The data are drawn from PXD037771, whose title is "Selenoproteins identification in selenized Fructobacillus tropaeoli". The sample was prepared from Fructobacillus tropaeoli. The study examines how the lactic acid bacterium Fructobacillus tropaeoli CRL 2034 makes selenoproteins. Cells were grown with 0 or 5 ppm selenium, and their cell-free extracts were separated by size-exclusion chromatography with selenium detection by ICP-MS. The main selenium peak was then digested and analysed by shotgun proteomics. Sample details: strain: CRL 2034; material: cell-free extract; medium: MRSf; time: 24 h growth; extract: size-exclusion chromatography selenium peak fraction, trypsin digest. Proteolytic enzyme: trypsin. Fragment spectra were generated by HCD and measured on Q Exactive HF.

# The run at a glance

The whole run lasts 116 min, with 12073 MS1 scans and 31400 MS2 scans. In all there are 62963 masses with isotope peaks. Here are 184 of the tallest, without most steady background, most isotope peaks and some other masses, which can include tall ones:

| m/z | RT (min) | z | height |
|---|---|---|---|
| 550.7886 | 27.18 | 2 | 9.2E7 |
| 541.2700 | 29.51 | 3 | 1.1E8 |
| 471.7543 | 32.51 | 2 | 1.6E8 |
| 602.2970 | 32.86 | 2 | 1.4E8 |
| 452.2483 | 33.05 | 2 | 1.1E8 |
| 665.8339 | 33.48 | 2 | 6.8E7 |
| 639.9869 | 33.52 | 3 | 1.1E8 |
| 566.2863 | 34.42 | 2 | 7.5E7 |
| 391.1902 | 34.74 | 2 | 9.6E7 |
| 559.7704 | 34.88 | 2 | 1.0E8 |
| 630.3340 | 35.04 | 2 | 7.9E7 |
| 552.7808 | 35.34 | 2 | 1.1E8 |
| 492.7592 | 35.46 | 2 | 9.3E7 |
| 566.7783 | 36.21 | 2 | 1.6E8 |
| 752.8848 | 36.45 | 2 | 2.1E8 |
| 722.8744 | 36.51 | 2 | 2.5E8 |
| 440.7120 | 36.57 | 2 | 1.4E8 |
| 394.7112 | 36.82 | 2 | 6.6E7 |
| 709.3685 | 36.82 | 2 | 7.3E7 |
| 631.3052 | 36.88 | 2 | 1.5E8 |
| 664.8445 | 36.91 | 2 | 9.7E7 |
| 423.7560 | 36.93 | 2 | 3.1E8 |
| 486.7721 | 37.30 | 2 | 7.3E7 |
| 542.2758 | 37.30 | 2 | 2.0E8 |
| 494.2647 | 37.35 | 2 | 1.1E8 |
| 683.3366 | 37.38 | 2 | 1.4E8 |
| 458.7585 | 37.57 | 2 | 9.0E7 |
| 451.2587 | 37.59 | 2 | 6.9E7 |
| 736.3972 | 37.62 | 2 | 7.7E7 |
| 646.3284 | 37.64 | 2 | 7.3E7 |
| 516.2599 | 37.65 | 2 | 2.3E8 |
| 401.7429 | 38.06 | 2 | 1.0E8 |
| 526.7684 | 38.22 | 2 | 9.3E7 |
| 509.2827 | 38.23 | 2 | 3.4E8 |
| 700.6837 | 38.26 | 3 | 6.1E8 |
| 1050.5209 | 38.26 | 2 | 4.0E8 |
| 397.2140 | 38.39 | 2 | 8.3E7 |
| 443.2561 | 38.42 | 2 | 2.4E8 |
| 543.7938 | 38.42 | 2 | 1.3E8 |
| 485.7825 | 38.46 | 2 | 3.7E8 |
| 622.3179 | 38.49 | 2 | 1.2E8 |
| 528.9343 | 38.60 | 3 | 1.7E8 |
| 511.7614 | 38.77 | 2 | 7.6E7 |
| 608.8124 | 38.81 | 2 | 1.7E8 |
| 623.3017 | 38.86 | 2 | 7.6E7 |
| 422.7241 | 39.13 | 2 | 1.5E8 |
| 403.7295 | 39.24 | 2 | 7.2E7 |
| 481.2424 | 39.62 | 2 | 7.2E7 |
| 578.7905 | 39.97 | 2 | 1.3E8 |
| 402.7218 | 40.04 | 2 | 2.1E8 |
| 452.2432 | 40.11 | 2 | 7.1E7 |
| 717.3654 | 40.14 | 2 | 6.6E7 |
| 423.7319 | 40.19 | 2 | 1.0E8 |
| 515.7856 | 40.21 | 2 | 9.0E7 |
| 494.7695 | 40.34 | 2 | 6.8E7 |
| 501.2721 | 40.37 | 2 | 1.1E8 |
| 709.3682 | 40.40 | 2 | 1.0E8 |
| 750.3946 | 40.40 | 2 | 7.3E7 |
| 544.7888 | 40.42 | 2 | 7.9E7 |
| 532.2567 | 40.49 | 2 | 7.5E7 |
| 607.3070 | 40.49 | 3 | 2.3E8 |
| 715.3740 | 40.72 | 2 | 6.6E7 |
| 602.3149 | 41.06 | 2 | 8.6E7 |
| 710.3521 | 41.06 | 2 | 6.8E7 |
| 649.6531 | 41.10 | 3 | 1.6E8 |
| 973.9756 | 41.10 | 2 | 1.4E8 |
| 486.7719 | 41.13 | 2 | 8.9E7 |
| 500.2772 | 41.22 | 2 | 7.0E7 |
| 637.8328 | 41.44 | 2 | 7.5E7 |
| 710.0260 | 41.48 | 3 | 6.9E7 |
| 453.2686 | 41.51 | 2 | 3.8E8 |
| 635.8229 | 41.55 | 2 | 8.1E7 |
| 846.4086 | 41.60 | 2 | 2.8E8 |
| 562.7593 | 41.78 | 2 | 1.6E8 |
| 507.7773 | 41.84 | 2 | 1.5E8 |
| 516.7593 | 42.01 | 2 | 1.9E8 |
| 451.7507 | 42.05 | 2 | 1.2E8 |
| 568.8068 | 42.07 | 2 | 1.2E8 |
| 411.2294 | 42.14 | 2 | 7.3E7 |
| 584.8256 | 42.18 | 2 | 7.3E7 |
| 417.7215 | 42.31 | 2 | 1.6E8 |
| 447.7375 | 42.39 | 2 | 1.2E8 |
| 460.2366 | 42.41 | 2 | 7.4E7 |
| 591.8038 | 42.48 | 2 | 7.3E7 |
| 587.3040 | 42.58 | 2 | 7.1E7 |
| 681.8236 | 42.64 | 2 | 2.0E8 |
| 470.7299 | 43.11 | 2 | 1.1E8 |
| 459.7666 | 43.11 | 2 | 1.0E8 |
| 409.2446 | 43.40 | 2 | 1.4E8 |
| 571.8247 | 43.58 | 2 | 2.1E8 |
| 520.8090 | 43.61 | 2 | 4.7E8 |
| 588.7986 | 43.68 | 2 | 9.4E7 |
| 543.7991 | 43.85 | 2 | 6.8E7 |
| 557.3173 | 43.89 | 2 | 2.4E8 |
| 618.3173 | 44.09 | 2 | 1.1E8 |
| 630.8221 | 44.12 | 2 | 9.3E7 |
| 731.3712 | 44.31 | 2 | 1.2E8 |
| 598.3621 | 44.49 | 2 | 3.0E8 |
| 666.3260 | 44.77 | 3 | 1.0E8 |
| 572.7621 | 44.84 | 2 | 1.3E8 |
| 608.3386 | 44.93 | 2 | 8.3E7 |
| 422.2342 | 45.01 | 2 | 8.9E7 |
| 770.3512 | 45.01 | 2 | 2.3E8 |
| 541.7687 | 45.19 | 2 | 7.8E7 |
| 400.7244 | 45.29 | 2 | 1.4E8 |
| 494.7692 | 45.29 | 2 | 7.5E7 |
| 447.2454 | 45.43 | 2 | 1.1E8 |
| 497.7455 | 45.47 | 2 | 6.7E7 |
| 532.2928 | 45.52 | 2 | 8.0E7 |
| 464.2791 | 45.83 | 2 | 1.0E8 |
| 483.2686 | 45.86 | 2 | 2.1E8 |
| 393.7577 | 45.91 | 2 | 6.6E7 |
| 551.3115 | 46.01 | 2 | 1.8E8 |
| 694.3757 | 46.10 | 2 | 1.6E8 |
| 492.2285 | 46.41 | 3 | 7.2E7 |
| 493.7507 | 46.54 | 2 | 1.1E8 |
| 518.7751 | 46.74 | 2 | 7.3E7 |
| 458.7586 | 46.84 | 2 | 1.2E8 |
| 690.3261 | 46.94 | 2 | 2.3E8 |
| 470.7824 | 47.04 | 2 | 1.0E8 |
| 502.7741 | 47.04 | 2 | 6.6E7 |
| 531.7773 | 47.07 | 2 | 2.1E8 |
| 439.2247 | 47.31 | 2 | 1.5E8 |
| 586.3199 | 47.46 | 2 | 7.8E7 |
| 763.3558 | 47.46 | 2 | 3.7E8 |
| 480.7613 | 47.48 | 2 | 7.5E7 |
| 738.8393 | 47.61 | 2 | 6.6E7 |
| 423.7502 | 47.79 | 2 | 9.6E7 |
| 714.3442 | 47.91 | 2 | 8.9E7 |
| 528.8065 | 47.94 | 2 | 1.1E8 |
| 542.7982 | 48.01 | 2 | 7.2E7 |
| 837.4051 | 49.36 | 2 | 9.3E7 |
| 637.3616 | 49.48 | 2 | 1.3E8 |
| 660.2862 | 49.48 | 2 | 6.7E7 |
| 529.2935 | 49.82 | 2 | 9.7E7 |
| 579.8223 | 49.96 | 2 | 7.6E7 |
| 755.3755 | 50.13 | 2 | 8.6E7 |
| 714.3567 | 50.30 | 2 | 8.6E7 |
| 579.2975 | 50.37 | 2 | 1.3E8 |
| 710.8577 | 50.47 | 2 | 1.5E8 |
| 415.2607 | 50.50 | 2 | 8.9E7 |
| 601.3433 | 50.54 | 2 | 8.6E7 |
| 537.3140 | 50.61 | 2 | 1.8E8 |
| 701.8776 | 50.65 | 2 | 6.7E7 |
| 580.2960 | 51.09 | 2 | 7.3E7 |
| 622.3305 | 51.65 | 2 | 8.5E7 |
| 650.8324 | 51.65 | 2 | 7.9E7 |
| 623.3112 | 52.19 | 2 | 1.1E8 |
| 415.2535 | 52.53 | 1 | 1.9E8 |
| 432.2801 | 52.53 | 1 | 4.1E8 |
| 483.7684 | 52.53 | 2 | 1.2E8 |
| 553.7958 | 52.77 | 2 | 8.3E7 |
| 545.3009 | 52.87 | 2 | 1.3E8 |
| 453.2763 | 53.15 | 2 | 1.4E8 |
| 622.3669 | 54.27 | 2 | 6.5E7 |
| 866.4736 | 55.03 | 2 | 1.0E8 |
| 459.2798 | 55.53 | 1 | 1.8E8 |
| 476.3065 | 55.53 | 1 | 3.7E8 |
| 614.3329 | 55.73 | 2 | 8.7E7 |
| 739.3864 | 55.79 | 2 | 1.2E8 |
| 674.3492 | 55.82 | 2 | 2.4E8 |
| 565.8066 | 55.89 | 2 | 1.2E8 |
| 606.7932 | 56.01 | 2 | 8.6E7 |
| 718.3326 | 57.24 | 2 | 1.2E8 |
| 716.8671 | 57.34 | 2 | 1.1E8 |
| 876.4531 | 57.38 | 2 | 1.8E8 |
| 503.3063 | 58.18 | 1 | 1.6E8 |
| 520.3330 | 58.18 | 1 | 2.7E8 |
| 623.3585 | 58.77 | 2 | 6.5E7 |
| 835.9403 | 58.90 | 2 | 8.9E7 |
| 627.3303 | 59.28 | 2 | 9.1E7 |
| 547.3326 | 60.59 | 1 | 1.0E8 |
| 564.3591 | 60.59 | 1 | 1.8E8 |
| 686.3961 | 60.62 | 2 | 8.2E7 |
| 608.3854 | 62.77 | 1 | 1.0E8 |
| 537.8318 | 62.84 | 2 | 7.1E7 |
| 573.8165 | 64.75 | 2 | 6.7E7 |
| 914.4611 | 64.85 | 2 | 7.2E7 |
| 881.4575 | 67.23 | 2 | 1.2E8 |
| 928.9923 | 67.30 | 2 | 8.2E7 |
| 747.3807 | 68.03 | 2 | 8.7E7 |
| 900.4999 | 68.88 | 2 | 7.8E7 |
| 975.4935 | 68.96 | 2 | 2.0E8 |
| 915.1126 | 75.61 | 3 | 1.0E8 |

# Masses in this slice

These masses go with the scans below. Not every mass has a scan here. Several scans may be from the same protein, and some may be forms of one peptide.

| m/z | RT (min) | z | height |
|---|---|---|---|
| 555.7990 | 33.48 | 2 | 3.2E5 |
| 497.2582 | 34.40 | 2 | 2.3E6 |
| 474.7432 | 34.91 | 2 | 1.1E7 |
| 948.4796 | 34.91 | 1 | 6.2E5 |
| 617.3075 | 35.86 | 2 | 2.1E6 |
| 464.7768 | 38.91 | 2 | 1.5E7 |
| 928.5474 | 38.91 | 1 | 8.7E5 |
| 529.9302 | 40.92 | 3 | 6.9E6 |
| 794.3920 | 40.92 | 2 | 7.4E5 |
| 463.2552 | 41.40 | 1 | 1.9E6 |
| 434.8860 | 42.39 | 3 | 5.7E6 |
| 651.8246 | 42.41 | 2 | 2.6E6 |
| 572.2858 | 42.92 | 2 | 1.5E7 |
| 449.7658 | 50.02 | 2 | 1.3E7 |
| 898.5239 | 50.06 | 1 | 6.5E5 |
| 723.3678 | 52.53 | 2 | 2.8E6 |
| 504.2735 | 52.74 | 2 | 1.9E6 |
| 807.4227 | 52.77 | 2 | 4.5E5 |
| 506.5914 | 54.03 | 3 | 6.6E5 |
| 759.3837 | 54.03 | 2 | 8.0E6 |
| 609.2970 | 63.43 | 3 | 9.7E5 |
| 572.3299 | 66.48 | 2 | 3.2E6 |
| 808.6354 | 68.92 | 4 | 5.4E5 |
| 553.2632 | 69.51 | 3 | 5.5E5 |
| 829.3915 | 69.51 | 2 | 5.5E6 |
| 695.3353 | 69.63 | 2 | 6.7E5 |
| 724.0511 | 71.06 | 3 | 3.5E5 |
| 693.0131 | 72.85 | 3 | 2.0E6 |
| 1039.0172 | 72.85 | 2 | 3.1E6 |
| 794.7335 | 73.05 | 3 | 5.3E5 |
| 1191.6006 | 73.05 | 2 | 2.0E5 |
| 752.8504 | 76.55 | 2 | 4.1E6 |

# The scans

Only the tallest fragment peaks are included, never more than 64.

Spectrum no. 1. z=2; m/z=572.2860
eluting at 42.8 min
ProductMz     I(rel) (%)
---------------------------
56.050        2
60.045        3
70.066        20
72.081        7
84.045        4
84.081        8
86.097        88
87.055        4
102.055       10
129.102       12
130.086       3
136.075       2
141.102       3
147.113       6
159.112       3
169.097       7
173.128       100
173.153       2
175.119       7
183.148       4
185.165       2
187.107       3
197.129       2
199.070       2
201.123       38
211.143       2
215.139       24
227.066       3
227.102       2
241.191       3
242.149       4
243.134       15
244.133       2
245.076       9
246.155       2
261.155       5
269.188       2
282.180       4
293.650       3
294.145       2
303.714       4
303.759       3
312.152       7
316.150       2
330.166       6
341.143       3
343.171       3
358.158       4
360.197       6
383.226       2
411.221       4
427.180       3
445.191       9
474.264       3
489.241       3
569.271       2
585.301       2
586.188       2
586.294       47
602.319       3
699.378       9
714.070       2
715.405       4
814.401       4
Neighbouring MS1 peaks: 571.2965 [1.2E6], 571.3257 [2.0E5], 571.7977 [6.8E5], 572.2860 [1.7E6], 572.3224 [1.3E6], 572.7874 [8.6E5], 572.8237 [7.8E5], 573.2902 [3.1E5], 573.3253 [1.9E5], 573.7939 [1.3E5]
Fragment annotation:
a1	60.045
imm P	70.066
imm E-H2O	84.045
imm L/I	86.097
imm N	87.055
imm E	102.055
a2	173.128
y1	175.119
int. LP-CO	183.148
b2	201.123
int. LP	211.143
int. LE-CO	215.139
int. ED-H2O	227.066
int. PE	227.102
int. LE	243.134
int. ED	245.076
y2	246.155
y5++	293.650
b3-H2O	312.152
b3	330.166
int. PEN	341.143
y3-NH3	343.171
int. LED	358.158
y3	360.197
b4-H2O	427.180
b4	445.191
y4	489.241
y5-NH3	569.271
y5	586.294
y6	699.378
y7	814.401
Peptide: SLEDLPENAR (prob. 0.99)

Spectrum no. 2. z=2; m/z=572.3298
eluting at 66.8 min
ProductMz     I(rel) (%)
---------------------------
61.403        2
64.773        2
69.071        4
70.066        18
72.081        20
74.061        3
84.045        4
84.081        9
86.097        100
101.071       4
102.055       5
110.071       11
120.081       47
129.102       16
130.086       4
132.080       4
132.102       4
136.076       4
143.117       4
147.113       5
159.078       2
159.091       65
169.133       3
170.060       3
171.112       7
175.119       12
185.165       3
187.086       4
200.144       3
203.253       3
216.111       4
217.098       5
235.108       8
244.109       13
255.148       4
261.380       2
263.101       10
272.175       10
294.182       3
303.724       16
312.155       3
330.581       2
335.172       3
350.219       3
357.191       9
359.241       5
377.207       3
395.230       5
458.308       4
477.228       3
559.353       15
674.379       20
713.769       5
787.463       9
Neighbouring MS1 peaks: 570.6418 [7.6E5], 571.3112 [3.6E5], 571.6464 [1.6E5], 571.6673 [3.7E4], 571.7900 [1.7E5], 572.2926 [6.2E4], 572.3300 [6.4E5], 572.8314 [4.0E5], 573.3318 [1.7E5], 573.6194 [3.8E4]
Fragment annotation:
imm V	72.081
imm T	74.061
imm L/I	86.097
a2	143.117
imm W	159.091
b2	171.112
y1	175.119
int. GW-CO	216.111
int. GW	244.109
b3	357.191
y3	359.241
y4	458.308
y5	559.353
y6	674.379
y7	787.463
Peptide: IGWLDTVALR (prob. 0.99)

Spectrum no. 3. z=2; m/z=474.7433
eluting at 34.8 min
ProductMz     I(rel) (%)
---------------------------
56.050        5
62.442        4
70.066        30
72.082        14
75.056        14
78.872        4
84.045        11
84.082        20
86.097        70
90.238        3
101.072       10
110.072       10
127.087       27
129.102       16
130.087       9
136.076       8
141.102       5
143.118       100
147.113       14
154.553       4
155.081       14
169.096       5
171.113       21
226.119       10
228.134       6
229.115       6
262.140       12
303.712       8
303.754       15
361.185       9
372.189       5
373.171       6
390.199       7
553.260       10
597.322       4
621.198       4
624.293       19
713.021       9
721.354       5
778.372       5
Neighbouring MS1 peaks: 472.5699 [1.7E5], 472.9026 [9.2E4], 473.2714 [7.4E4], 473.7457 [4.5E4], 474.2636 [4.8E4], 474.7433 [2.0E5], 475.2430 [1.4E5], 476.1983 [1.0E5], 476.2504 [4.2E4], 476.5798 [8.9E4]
Fragment annotation:
imm P	70.066
imm Q-NH3	84.045
imm K-NH3	84.082
imm L/I	86.097
imm Q	101.072
int. GP-CO	127.087
y1-H2O	129.102
y1-NH3	130.087
imm Y	136.076
int. PA-CO	141.102
a2	143.118
y1	147.113
int. GP	155.081
int. PA	169.096
b2	171.113
int. GPA	226.119
b3	228.134
y2	262.140
y3-H2O	372.189
y3-NH3	373.171
y3	390.199
y4	553.260
y5	624.293
y6	721.354
y7	778.372
Peptide: GIGPAYQDK (prob. 0.99)

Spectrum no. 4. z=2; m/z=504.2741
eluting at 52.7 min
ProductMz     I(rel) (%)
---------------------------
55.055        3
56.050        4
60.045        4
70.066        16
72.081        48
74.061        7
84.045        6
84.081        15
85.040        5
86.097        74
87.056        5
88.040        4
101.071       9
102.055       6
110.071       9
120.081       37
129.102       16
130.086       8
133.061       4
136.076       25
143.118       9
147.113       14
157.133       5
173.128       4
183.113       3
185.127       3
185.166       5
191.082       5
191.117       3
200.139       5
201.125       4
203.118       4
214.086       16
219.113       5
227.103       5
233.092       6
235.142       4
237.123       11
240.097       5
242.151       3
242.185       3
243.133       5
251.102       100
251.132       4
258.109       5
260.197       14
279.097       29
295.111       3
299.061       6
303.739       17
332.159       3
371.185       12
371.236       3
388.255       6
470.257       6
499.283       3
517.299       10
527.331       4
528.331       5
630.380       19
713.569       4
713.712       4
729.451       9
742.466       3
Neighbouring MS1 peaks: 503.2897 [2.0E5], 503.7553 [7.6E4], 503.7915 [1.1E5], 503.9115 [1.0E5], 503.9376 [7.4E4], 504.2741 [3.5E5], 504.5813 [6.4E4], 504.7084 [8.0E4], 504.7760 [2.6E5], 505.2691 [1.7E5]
Fragment annotation:
imm V	72.081
imm E-H2O	84.045
imm K-NH3	84.081
imm L/I	86.097
a1	88.040
imm Q	101.071
imm E	102.055
y1-H2O	129.102
y1-NH3	130.086
imm Y	136.076
y1	147.113
int. EQ-H2O	240.097
int. QL	242.151
y2-H2O	242.185
int. LE	243.133
a2	251.102
int. EQ	258.109
y2	260.197
b2	279.097
y3	388.255
int. VLEQ	470.257
y4-H2O	499.283
y4	517.299
y5	630.380
y6	729.451
Peptide: DYVLEQLK (prob. 0.99)

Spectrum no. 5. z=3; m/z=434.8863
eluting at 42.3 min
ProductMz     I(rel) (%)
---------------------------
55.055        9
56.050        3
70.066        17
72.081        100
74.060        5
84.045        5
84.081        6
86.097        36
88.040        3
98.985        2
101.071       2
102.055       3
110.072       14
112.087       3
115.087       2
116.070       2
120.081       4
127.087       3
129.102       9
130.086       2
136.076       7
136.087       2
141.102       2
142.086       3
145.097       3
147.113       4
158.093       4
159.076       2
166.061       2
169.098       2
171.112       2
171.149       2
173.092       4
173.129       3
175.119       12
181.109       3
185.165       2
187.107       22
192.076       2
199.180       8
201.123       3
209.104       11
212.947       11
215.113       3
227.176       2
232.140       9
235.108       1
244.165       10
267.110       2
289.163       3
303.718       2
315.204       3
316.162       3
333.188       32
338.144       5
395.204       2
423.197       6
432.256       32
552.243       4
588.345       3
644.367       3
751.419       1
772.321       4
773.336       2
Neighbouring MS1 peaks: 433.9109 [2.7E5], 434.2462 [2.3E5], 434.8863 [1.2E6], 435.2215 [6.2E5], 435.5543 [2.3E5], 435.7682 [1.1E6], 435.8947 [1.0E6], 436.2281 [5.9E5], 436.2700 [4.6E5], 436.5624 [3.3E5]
Fragment annotation:
imm V	72.081
imm T	74.060
imm E-H2O	84.045
a1	88.040
imm E	102.055
imm H	110.072
imm R-NH3	112.087
imm Y	136.076
y1-NH3	158.093
int. TG	159.076
int. VA	171.112
int. VT-CO	173.129
y1	175.119
int. AH-CO	181.109
a2	187.107
int. VT	201.123
int. AH	209.104
y2-NH3	215.113
y2	232.140
int. HE	267.110
y3-NH3	316.162
y3	333.188
int. AHE	338.144
a4	395.204
b4	423.197
y4	432.256
b5	552.243
y6	588.345
b7	772.321
Peptide: DVAHEYGVVTGR (prob. 0.99)

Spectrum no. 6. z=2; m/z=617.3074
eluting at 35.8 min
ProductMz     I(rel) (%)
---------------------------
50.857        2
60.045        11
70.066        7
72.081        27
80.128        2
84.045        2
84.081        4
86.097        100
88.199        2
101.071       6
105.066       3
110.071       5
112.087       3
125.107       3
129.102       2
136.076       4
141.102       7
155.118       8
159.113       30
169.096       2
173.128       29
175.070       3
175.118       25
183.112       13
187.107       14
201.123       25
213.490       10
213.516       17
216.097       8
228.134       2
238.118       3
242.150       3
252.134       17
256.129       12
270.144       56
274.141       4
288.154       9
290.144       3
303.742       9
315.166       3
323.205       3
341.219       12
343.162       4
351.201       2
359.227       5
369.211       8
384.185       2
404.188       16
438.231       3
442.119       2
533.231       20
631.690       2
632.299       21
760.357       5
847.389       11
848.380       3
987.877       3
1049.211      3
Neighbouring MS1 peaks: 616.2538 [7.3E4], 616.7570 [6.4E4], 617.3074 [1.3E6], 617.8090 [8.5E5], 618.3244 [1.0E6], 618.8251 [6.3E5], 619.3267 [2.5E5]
Fragment annotation:
imm S	60.045
imm V	72.081
imm E-H2O	84.045
imm L/I	86.097
imm Q	101.071
imm R-NH3	112.087
int. SV-CO	159.113
int. SV-H2O	169.096
a2	173.128
int. SS	175.070
y1	175.118
b2-H2O	183.112
int. SV	187.107
b2	201.123
int. SQ	216.097
int. QV	228.134
int. SSV-H2O	256.129
b3-H2O	270.144
int. SSV	274.141
b3	288.154
y2	290.144
int. VSQ	315.166
int. VEN	343.162
b4-H2O	369.211
y3	404.188
y4	533.231
y5	632.299
y6	760.357
y7	847.389
Peptide: LSSVSQVENDR (prob. 0.99)

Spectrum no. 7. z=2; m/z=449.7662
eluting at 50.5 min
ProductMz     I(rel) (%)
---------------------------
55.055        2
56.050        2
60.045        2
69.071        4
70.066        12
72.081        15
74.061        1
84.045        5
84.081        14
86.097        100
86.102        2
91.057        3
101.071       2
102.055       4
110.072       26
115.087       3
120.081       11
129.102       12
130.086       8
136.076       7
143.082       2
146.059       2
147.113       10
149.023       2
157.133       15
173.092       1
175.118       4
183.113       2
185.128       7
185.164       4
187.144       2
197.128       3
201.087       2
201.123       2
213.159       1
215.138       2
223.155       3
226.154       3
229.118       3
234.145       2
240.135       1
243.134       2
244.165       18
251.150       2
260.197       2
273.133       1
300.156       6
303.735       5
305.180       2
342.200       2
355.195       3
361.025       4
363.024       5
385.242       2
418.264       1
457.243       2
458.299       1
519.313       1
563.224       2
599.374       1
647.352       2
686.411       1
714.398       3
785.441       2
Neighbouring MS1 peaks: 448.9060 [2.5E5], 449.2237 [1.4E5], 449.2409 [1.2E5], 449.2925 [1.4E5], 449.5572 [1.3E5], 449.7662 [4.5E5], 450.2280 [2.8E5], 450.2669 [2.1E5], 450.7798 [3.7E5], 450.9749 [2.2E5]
Fragment annotation:
imm P	70.066
imm E-H2O	84.045
imm K-NH3	84.081
imm L/I	86.097
imm E	102.055
y1-H2O	129.102
y1-NH3	130.086
y1	147.113
a2	157.133
b2	185.128
int. DL-CO	201.123
int. LE-CO	215.138
y2-H2O	226.154
int. DL	229.118
int. LE	243.134
y2	244.165
b3	300.156
int. DLL	342.200
y3-H2O	355.195
y5	599.374
y6	714.398
y7	785.441
Peptide: IADLLEPK (prob. 0.99)

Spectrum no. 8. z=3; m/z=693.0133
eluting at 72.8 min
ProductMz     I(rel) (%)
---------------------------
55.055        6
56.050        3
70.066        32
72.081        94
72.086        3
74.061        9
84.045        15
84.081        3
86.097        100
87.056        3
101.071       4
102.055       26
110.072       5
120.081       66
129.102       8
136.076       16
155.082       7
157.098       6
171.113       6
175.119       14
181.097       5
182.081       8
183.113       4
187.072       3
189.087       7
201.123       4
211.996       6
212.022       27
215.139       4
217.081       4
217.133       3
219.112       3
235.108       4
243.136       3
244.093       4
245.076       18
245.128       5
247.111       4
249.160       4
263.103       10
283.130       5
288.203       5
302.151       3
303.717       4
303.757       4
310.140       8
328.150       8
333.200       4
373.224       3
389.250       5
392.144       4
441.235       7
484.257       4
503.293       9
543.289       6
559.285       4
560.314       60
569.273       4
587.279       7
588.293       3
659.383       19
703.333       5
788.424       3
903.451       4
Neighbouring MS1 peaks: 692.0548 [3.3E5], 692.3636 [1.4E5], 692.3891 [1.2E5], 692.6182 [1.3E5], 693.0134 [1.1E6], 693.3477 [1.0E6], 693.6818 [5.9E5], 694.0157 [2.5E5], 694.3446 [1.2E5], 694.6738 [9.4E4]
Fragment annotation:
imm P	70.066
imm V	72.081
imm T	74.061
imm E-H2O	84.045
imm L/I	86.097
imm N	87.056
imm E	102.055
imm F	120.081
a2	129.102
int. GP	155.082
b2	157.098
y1	175.119
int. GE	187.072
int. TI	215.139
int. DE-CO	217.081
int. PF-CO	217.133
int. FD-CO	235.108
int. EL	243.136
int. GEG	244.093
int. DE	245.076
int. PF	245.128
int. FD	263.103
y2	288.203
int. GPF	302.151
int. PTE-H2O	310.140
int. PTE	328.150
y3	389.250
int. FDE	392.144
int. PTEL	441.235
y4	503.293
y5-NH3	543.289
a6	559.285
y5	560.314
b6-H2O	569.273
b6	587.279
y6	659.383
int. PTELFD	703.333
y7	788.424
y8	903.451
Peptide: VGEGPFPTELFDEVGNTIR (prob. 0.99)

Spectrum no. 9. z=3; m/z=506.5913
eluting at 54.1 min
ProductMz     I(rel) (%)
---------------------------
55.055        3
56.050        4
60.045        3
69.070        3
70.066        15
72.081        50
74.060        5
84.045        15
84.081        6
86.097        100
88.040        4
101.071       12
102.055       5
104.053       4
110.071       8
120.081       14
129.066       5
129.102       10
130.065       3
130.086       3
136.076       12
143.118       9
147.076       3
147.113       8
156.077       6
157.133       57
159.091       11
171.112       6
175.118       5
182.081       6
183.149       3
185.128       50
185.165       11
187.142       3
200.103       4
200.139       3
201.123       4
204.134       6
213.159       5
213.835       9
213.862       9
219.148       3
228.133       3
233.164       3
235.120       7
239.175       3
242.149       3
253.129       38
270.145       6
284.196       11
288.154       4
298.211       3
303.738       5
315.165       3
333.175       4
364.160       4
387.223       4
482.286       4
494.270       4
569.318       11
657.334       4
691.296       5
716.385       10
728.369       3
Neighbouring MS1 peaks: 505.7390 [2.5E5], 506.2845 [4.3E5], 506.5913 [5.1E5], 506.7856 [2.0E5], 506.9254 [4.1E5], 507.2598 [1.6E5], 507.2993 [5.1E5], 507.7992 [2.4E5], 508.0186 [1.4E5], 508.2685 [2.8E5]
Fragment annotation:
a1	60.045
imm V	72.081
y1++	74.060
imm E-H2O	84.045
imm K-NH3	84.081
imm L/I	86.097
imm D	88.040
imm Q	101.071
imm E	102.055
y1-H2O	129.102
y1-NH3	130.086
a2	147.076
y1	147.113
imm W	159.091
int. AGA	200.103
y2	204.134
int. IAG	242.149
b3-H2O	270.145
int. VIA	284.196
b3	288.154
y3-H2O	315.165
y3	333.175
b4	387.223
y6	691.296
Peptide: SSIVIAGAQWGDEGK (prob. 0.90)

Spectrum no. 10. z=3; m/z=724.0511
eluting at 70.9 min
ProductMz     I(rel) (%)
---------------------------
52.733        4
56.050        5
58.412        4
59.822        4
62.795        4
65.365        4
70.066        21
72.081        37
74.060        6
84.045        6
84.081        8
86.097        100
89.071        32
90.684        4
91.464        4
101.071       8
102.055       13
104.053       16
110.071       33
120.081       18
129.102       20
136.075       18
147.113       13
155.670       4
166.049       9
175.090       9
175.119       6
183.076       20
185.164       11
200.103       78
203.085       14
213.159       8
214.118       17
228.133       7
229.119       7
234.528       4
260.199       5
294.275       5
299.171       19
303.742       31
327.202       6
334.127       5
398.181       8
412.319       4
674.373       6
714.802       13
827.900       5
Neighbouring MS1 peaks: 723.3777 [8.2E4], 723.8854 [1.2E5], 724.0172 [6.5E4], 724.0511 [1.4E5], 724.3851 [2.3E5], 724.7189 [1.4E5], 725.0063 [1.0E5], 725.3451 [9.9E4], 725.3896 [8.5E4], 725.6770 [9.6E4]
Fragment annotation: none
Peptide: unknown

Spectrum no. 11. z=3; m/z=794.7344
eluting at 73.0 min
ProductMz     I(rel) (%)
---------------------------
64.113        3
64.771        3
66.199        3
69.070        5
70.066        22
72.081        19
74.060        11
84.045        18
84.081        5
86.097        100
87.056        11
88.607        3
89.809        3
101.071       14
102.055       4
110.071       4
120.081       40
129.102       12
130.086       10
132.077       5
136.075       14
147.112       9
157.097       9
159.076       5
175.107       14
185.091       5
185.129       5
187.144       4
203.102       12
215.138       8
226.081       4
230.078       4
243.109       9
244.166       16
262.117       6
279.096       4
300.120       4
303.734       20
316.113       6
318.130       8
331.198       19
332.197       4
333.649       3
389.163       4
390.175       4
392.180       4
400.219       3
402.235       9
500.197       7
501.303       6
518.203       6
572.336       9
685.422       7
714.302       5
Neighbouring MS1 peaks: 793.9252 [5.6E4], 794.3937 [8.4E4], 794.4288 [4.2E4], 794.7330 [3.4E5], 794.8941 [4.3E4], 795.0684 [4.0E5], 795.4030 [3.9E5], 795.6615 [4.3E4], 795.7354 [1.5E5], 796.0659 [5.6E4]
Fragment annotation:
imm P	70.066
imm V	72.081
y1++	74.060
imm E-H2O	84.045
imm K-NH3	84.081
imm L/I	86.097
imm N	87.056
imm Q	101.071
imm E	102.055
imm F	120.081
y1-H2O	129.102
y1-NH3	130.086
imm Y	136.075
y1	147.112
y3-H2O++	157.097
int. AS	159.076
a2	175.107
b2-H2O	185.091
int. IA	185.129
b2	203.102
int. NQ	243.109
y2	244.166
int. FN	262.117
int. DY	279.096
b3-H2O	300.120
int. DAE	316.113
b3	318.130
y3	331.198
b4	389.163
int. FNQ	390.175
int. IDY	392.180
int. QIAS	400.219
y4	402.235
b5-H2O	500.197
y5	501.303
b5	518.203
y6	572.336
y7	685.422
Peptide: TTDAEIDYFNQIASQLAVASPK (prob. 0.99)

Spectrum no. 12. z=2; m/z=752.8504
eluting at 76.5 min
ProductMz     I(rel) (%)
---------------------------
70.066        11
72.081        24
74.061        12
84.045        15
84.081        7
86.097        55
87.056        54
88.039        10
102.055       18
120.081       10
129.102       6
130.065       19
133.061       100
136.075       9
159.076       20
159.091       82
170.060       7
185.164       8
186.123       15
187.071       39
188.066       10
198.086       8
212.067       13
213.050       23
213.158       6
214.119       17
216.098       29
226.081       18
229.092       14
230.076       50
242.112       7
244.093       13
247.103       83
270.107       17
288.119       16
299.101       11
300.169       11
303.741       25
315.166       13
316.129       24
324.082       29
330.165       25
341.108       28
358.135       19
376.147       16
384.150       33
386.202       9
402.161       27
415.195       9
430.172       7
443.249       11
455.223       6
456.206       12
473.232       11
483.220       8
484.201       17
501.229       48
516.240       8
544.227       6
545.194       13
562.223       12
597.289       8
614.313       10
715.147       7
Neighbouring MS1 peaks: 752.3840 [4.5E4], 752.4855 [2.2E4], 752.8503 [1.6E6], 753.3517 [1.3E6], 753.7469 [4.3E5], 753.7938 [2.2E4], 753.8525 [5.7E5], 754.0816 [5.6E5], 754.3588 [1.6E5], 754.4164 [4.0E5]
Fragment annotation:
imm V	72.081
imm T	74.061
imm E-H2O	84.045
imm L/I	86.097
imm N	87.056
a1	88.039
imm E	102.055
y1	133.061
a2	159.076
imm W	159.091
int. VL-CO	185.164
int. NV-CO	186.123
b2	187.071
int. TN-H2O	198.086
int. VL	213.158
int. NV	214.119
int. TN	216.098
int. EN-H2O	226.081
y2-H2O	229.092
y2-NH3	230.076
int. EN	244.093
y2	247.103
b3-H2O	270.107
b3	288.119
int. LW	300.169
int. TNV	315.166
int. WE	316.129
int. LTD	330.165
y3-H2O	358.135
y3	376.147
b4-H2O	384.150
int. ATNV	386.202
b4	402.161
int. DLW	415.195
int. WEN	430.172
int. LTDL	443.249
a5	473.232
b5-H2O	483.220
b5-NH3	484.201
b5	501.229
int. TDLW	516.240
y4-NH3	545.194
y4	562.223
b6-NH3	597.289
b6	614.313
Peptide: DATNVLTDLWENN (prob. 0.99)

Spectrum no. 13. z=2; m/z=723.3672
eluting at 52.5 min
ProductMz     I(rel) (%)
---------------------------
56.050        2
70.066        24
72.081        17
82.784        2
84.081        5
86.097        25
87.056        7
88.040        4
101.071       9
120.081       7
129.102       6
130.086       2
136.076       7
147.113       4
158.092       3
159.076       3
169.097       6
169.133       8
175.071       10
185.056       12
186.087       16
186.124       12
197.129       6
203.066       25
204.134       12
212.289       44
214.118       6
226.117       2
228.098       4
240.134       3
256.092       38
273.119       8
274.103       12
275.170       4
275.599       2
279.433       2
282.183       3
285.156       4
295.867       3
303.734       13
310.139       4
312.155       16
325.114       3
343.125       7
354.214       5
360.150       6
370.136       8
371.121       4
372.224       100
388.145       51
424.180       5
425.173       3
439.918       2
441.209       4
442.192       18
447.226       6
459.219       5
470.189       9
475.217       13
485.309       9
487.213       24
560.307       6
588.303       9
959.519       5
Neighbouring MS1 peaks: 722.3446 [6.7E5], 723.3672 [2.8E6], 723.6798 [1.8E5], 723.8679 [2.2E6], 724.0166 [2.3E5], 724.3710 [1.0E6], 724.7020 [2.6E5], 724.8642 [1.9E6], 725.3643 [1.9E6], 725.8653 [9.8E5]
Fragment annotation:
imm P	70.066
imm V	72.081
imm K-NH3	84.081
imm L/I	86.097
imm N	87.056
a1	88.040
y1-H2O	129.102
y1-NH3	130.086
imm Y	136.076
y1	147.113
int. AN-CO	158.092
int. SA	159.076
int. PA	169.097
int. VP-CO	169.133
a2	175.071
b2-H2O	185.056
int. AN	186.087
y2-H2O	186.124
int. VP	197.129
b2	203.066
y2	204.134
int. NV	214.118
int. PAG	226.117
b3-H2O	256.092
int. SAN	273.119
b3	274.103
y3	275.170
int. LPA	282.183
int. ANV	285.156
int. PVD	312.155
y4-H2O	354.214
a4	360.150
b4-H2O	370.136
b4-NH3	371.121
y4	372.224
b4	388.145
a5	459.219
b5-NH3	470.189
int. PVDY	475.217
y5	485.309
b5	487.213
int. PVDYL	588.303
y9	959.519
Peptide: DSANVPVDYLPAGK (prob. 0.99)

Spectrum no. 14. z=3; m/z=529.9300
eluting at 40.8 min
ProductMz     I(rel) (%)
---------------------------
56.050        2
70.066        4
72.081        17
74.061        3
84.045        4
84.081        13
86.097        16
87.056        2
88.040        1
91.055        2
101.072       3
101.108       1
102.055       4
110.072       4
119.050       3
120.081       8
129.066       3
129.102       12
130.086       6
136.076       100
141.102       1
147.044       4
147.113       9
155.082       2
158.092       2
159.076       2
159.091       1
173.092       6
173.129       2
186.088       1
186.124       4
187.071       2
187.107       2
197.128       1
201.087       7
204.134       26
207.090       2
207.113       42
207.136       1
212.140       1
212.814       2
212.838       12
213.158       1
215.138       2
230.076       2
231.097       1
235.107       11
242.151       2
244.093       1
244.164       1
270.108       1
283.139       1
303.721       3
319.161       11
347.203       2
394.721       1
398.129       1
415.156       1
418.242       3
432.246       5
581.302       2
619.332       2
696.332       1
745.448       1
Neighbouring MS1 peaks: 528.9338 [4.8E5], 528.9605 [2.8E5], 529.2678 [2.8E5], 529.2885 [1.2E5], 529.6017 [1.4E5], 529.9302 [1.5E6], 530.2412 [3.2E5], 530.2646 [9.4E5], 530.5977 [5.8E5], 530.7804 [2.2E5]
Fragment annotation:
imm V	72.081
y1++	74.061
imm K-NH3	84.081
imm L/I	86.097
imm N	87.056
imm D	88.040
int. AG-CO	101.072
imm K	101.108
imm H	110.072
int. AG	129.066
y1-H2O	129.102
y1-NH3	130.086
imm Y	136.076
y1	147.113
int. NA-CO	158.092
int. NA	186.088
y2-H2O	186.124
y2-NH3	187.107
int. TL-H2O	197.128
y2	204.134
a2	207.113
int. LV	213.158
int. TL	215.138
int. DN	230.076
b2	235.107
y3	319.161
y4	432.246
y7	745.448
Peptide: YAGGDNAGHTLVIDGK (prob. 0.90)

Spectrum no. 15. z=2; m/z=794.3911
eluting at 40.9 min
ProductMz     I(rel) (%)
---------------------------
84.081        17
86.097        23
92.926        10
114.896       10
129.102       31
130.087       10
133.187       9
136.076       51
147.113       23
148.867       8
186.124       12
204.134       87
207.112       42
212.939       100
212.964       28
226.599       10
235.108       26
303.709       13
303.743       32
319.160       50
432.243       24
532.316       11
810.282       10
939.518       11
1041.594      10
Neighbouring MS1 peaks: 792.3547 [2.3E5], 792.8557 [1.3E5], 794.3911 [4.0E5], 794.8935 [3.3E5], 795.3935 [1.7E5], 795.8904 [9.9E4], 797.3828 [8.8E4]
The same neutral mass as scan 14, in a different charge state and at about the same time. Recurring here: that scan's b2, y1, y2, y3 and y4.
Fragment annotation:
imm K-NH3	84.081
imm L/I	86.097
y1-H2O	129.102
y1-NH3	130.087
imm Y	136.076
y1	147.113
y2-H2O	186.124
y2	204.134
a2	207.112
b2	235.108
y3	319.160
y4	432.243
y9	939.518
Peptide: YAGGDNAGHTLVIDGK (prob. 0.90)

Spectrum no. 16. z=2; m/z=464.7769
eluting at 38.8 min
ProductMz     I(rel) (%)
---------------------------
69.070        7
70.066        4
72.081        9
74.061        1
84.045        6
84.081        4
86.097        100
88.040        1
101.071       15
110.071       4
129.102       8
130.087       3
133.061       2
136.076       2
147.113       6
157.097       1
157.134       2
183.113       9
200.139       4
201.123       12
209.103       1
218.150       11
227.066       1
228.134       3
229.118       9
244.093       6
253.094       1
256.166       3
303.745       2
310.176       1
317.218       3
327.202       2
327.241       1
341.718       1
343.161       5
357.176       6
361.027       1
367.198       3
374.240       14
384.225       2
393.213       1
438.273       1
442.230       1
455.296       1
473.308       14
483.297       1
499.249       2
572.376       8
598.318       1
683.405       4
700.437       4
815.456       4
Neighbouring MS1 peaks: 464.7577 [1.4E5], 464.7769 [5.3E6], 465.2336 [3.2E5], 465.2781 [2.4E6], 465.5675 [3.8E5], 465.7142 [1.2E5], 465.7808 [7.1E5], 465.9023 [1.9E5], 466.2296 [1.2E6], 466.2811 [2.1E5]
Fragment annotation:
imm V	72.081
imm Q-NH3	84.045
imm K-NH3	84.081
imm L/I	86.097
imm D	88.040
imm Q	101.071
y1-H2O	129.102
y1-NH3	130.087
y1	147.113
int. VG	157.097
y2-H2O	200.139
a2	201.123
y2	218.150
int. QV	228.134
b2	229.118
int. DQ	244.093
int. VVG	256.166
y3	317.218
int. QVV	327.202
int. DQV	343.161
b3	357.176
y4	374.240
int. QVVG	384.225
int. DQVV	442.230
y5	473.308
y6	572.376
y7-NH3	683.405
y7	700.437
y8	815.456
Peptide: IDQVVGVAK (prob. 0.99)

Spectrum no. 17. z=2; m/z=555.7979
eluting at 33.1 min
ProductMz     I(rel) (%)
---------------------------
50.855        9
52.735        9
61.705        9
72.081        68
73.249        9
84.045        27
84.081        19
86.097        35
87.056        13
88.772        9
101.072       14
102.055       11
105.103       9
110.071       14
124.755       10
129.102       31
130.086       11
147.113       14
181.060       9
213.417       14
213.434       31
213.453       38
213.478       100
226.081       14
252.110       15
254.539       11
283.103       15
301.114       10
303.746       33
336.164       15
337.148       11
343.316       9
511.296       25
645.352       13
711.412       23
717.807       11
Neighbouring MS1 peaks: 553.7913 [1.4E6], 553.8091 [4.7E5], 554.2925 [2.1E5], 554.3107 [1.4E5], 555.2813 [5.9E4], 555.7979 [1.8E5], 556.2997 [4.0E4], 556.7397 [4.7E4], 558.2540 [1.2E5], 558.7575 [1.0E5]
Fragment annotation:
imm V	72.081
imm E-H2O	84.045
imm K-NH3	84.081
imm L/I	86.097
imm N	87.056
a1	102.055
imm H	110.071
y1-H2O	129.102
y1-NH3	130.086
y1	147.113
b2-H2O	226.081
b3-H2O	283.103
b3	301.114
y4	511.296
y6	711.412
Peptide: ENGVTVHNLK (prob. 0.80)

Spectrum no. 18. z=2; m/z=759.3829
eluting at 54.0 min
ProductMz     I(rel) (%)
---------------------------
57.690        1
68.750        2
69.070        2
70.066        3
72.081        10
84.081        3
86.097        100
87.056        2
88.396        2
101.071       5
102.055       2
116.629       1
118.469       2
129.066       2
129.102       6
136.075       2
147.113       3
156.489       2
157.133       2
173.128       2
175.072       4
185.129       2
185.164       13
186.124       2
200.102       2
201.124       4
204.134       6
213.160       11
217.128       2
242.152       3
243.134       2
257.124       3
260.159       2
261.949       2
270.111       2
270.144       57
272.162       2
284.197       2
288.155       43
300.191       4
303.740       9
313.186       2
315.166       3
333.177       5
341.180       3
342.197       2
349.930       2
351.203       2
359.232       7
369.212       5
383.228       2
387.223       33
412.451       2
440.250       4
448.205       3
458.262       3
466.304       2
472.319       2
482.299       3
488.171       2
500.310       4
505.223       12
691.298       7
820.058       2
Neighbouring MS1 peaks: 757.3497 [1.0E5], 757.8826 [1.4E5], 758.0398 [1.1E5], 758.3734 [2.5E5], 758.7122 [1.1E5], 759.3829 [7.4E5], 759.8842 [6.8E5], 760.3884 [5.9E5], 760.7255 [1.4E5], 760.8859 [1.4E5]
The same neutral mass as scan 9, in a different charge state and at about the same time. The peaks in common include scan 9's b3, b4, y1, y2, y3 and y6.
Fragment annotation:
imm V	72.081
imm K-NH3	84.081
imm L/I	86.097
imm Q	101.071
imm E	102.055
int. AG	129.066
y1-H2O	129.102
y1	147.113
int. IA-CO	157.133
int. SI-CO	173.128
b2	175.072
int. IA	185.129
int. IV-CO	185.164
y2-H2O	186.124
int. AQ	200.102
int. SI	201.124
y2	204.134
int. IV	213.160
int. IAG	242.152
int. GAQ	257.124
a3	260.159
b3-H2O	270.144
int. VIA	284.197
b3	288.155
int. SIV	300.191
int. IAGA	313.186
y3-H2O	315.166
y3	333.177
a4	359.232
b4-H2O	369.212
b4	387.223
y4	448.205
b5-H2O	482.299
b5	500.310
y5	505.223
y6	691.298
Peptide: SSIVIAGAQWGDEGK (prob. 0.99)

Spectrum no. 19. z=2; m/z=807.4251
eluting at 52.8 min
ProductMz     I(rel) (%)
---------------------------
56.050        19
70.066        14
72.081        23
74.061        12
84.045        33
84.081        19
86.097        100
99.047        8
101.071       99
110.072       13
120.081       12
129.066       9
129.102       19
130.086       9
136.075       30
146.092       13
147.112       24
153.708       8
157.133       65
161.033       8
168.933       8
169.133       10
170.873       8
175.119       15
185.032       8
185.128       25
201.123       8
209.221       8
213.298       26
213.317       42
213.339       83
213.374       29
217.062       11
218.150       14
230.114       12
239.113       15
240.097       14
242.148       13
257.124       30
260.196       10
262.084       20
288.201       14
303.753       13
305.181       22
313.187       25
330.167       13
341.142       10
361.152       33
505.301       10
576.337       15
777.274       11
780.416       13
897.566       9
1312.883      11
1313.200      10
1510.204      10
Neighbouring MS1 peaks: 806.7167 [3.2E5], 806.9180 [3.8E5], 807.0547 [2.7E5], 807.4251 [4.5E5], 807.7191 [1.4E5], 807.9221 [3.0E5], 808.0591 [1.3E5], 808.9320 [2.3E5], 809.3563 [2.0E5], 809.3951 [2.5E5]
Fragment annotation:
imm T	74.061
imm Q-NH3	84.045
imm K-NH3	84.081
imm L/I	86.097
imm Q	101.071
imm F	120.081
y1-H2O	129.102
y1-NH3	130.086
imm Y	136.075
y1	147.112
a2	157.133
b2	185.128
y2-NH3	201.123
y2	218.150
y3	305.181
b3	313.187
y5	505.301
y6	576.337
y8	780.416
Peptide: AIQQTYQGFASLSAK as its M+1 isotope (prob. 0.99)

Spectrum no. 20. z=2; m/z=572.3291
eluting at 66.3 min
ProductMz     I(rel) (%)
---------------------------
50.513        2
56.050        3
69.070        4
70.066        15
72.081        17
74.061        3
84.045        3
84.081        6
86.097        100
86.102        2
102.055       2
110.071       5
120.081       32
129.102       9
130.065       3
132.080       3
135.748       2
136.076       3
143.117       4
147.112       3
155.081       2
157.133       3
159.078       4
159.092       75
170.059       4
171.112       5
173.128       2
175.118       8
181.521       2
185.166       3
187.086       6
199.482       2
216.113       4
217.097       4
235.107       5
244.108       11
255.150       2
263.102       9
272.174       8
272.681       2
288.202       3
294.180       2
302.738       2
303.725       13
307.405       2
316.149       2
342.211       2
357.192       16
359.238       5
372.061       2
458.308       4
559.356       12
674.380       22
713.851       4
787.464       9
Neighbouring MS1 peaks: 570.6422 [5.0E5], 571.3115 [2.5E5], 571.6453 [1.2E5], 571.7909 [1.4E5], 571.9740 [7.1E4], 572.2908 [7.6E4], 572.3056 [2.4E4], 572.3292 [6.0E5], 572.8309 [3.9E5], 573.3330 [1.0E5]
Same precursor as scan 2 and at about the same time. Recurring here: that scan's b2, b3, y1, y3, y4, y5, y6 and y7.
Fragment annotation:
imm V	72.081
imm T	74.061
imm L/I	86.097
a2	143.117
imm W	159.092
b2	171.112
y1	175.118
int. GW-CO	216.113
int. GW	244.108
y2	288.202
int. DTV	316.149
y3-NH3	342.211
b3	357.192
y3	359.238
y4	458.308
y5	559.356
y6	674.380
y7	787.464
Peptide: IGWLDTVALR (prob. 0.99)

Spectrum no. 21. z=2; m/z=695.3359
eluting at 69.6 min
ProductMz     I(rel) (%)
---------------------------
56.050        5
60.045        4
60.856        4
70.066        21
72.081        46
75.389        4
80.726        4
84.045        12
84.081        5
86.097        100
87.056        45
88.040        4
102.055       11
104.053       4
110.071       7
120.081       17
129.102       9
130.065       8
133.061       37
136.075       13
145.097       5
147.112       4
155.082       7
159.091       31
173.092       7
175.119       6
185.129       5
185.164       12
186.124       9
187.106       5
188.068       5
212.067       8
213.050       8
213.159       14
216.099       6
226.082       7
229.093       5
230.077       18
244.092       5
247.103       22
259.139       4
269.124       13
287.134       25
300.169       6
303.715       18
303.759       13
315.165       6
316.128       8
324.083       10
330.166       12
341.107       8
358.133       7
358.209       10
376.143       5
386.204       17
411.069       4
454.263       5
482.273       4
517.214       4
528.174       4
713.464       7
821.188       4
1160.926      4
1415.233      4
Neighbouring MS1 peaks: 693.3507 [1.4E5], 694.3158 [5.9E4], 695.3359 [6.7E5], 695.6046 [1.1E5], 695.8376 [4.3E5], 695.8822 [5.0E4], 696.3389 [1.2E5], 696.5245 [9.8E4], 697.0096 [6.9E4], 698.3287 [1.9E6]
Compared with scan 12, the neutral mass is about 115.03 Da lighter. Recurring here: that scan's y1, y2 and y3. Moved by the same mass: that scan's b3 to 173.092 (b2 here), b4 to 287.134 (b3 here), b5 to 386.204 (b4 here).
Fragment annotation:
imm V	72.081
imm E-H2O	84.045
imm L/I	86.097
imm N	87.056
imm D	88.040
imm E	102.055
y1	133.061
a2	145.097
b2-H2O	155.082
imm W	159.091
b2	173.092
int. VL-CO	185.164
int. VL	213.159
int. TN	216.099
int. EN-H2O	226.082
y2-H2O	229.093
y2-NH3	230.077
int. EN	244.092
y2	247.103
a3	259.139
b3-H2O	269.124
b3	287.134
int. LW	300.169
int. TNV	315.165
int. WE	316.128
int. LTD	330.166
y3-H2O	358.133
a4	358.209
y3	376.143
b4	386.204
Peptide: ATNVLTDLWENN (prob. 0.99)

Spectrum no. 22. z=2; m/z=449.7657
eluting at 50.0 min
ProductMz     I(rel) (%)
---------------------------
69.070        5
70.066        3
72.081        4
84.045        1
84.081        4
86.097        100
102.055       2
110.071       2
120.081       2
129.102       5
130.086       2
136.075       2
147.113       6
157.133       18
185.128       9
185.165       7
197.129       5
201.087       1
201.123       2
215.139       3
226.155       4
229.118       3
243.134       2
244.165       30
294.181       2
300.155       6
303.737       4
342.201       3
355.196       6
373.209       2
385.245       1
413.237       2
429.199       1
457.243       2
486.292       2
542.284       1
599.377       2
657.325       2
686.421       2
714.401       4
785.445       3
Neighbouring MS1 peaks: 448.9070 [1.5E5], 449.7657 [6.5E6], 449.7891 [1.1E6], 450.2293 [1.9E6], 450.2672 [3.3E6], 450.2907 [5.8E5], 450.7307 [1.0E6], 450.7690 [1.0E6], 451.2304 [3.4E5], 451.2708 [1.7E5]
Same precursor as scan 7 and at about the same time. Shared peaks include scan 7's b2, b3, y1, y2, y5, y6 and y7.
Fragment annotation:
imm P	70.066
imm E-H2O	84.045
imm K-NH3	84.081
imm L/I	86.097
imm E	102.055
y1-H2O	129.102
y1-NH3	130.086
y1	147.113
a2	157.133
b2	185.128
int. DL-CO	201.123
int. LE-CO	215.139
y2-H2O	226.155
int. DL	229.118
int. LE	243.134
y2	244.165
b3	300.155
int. DLL	342.201
y3-H2O	355.196
y3	373.209
a4	385.245
b4	413.237
y4	486.292
y5	599.377
y6	714.401
y7	785.445
Peptide: IADLLEPK (prob. 0.99)

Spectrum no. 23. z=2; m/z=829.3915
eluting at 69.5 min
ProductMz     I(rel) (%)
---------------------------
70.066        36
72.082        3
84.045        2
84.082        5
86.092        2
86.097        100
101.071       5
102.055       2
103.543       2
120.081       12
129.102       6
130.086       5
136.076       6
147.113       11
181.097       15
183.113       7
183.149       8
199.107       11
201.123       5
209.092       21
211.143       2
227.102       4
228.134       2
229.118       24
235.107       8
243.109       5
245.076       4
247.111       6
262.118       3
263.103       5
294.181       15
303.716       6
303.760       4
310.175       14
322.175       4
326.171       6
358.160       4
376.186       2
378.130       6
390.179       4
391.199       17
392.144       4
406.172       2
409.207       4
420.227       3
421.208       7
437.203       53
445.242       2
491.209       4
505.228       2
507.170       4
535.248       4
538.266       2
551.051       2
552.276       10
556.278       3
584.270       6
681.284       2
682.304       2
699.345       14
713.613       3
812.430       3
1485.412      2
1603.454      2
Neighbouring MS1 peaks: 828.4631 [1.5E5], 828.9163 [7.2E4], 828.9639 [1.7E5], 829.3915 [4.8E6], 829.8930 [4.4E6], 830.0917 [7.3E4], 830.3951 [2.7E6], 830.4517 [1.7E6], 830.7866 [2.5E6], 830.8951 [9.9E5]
Fragment annotation:
imm P	70.066
imm E-H2O	84.045
imm K-NH3	84.082
imm L/I	86.097
imm Q	101.071
a1	102.055
imm F	120.081
y1-H2O	129.102
y1-NH3	130.086
imm Y	136.076
y1	147.113
int. PL-CO	183.149
a2	199.107
int. LD-CO	201.123
b2-H2O	209.092
int. PL	211.143
b2	227.102
int. LD	229.118
int. DF-CO	235.107
int. NQ	243.109
int. DE	245.076
int. FN	262.118
int. DF	263.103
y2	310.175
b3-H2O	322.175
int. PLD	326.171
int. DEI	358.160
int. LDF	376.186
int. DFD	378.130
int. FNQ	390.179
int. FDE	392.144
int. NQY	406.172
y3-NH3	421.208
b4-H2O	437.203
int. LDFD	491.209
int. FDEI	505.228
int. DFDE	507.170
y4-NH3	535.248
y4	552.276
b5-H2O	584.270
y5	699.345
y6	812.430
Peptide: EPLDFDEIFNQYK (prob. 0.99)

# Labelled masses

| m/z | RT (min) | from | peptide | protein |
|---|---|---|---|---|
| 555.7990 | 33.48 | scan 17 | ENGVTVHNLK (uncertain) | purA, if the peptide is right |
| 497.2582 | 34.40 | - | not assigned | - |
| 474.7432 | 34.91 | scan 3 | GIGPAYQDK | purA |
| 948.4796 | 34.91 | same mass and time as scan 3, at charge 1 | GIGPAYQDK | purA |
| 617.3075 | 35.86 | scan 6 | LSSVSQVENDR | rqcH |
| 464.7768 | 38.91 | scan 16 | IDQVVGVAK | purA |
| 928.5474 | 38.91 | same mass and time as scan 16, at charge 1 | IDQVVGVAK | purA |
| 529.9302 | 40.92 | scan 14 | YAGGDNAGHTLVIDGK | purA |
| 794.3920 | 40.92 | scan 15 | YAGGDNAGHTLVIDGK | purA |
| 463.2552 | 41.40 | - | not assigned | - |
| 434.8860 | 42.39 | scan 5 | DVAHEYGVVTGR | purA |
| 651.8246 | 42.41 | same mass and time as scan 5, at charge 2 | DVAHEYGVVTGR | purA |
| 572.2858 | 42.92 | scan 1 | SLEDLPENAR | purA |
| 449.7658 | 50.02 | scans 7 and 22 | IADLLEPK | purA |
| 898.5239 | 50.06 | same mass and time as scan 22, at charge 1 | IADLLEPK | purA |
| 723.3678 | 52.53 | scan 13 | DSANVPVDYLPAGK | rqcH |
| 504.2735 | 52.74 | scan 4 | DYVLEQLK | rqcH |
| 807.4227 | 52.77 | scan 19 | AIQQTYQGFASLSAK as its M+1 isotope | rqcH |
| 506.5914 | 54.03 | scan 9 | SSIVIAGAQWGDEGK | purA |
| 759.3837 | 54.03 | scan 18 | SSIVIAGAQWGDEGK | purA |
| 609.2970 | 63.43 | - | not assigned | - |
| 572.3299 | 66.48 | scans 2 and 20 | IGWLDTVALR | purA |
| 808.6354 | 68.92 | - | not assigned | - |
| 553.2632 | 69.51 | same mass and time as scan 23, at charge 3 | EPLDFDEIFNQYK | purA |
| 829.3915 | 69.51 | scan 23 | EPLDFDEIFNQYK | purA |
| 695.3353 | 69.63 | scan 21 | ATNVLTDLWENN | purA |
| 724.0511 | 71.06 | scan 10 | not assigned | - |
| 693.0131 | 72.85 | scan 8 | VGEGPFPTELFDEVGNTIR | purA |
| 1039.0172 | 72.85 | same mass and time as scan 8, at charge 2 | VGEGPFPTELFDEVGNTIR | purA |
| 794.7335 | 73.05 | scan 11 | TTDAEIDYFNQIASQLAVASPK | rqcH |
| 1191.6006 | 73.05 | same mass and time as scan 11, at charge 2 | TTDAEIDYFNQIASQLAVASPK | rqcH |
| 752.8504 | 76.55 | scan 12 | DATNVLTDLWENN | purA |

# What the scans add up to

- Scans 1, 2, 3, 5, 7, 8, 9, 12, 14, 15, 16, 18, 20, 21, 22 and 23: 12 peptides of Adenylosuccinate synthetase (purA, A0ABN9YI06). These scans cover residues 2-16, 33-48, 130-138, 146-153, 177-189, 257-265, 271-301, 305-314, 384-393 and 417-429 of its 429 residues. Scan 17 may belong here too.
- Scans 4, 6, 11, 13 and 19: 5 peptides of Rqc2 homolog RqcH (rqcH, A0ABN9YR85). These scans cover residues 88-98, 196-210, 383-412 and 522-535 of its 570 residues.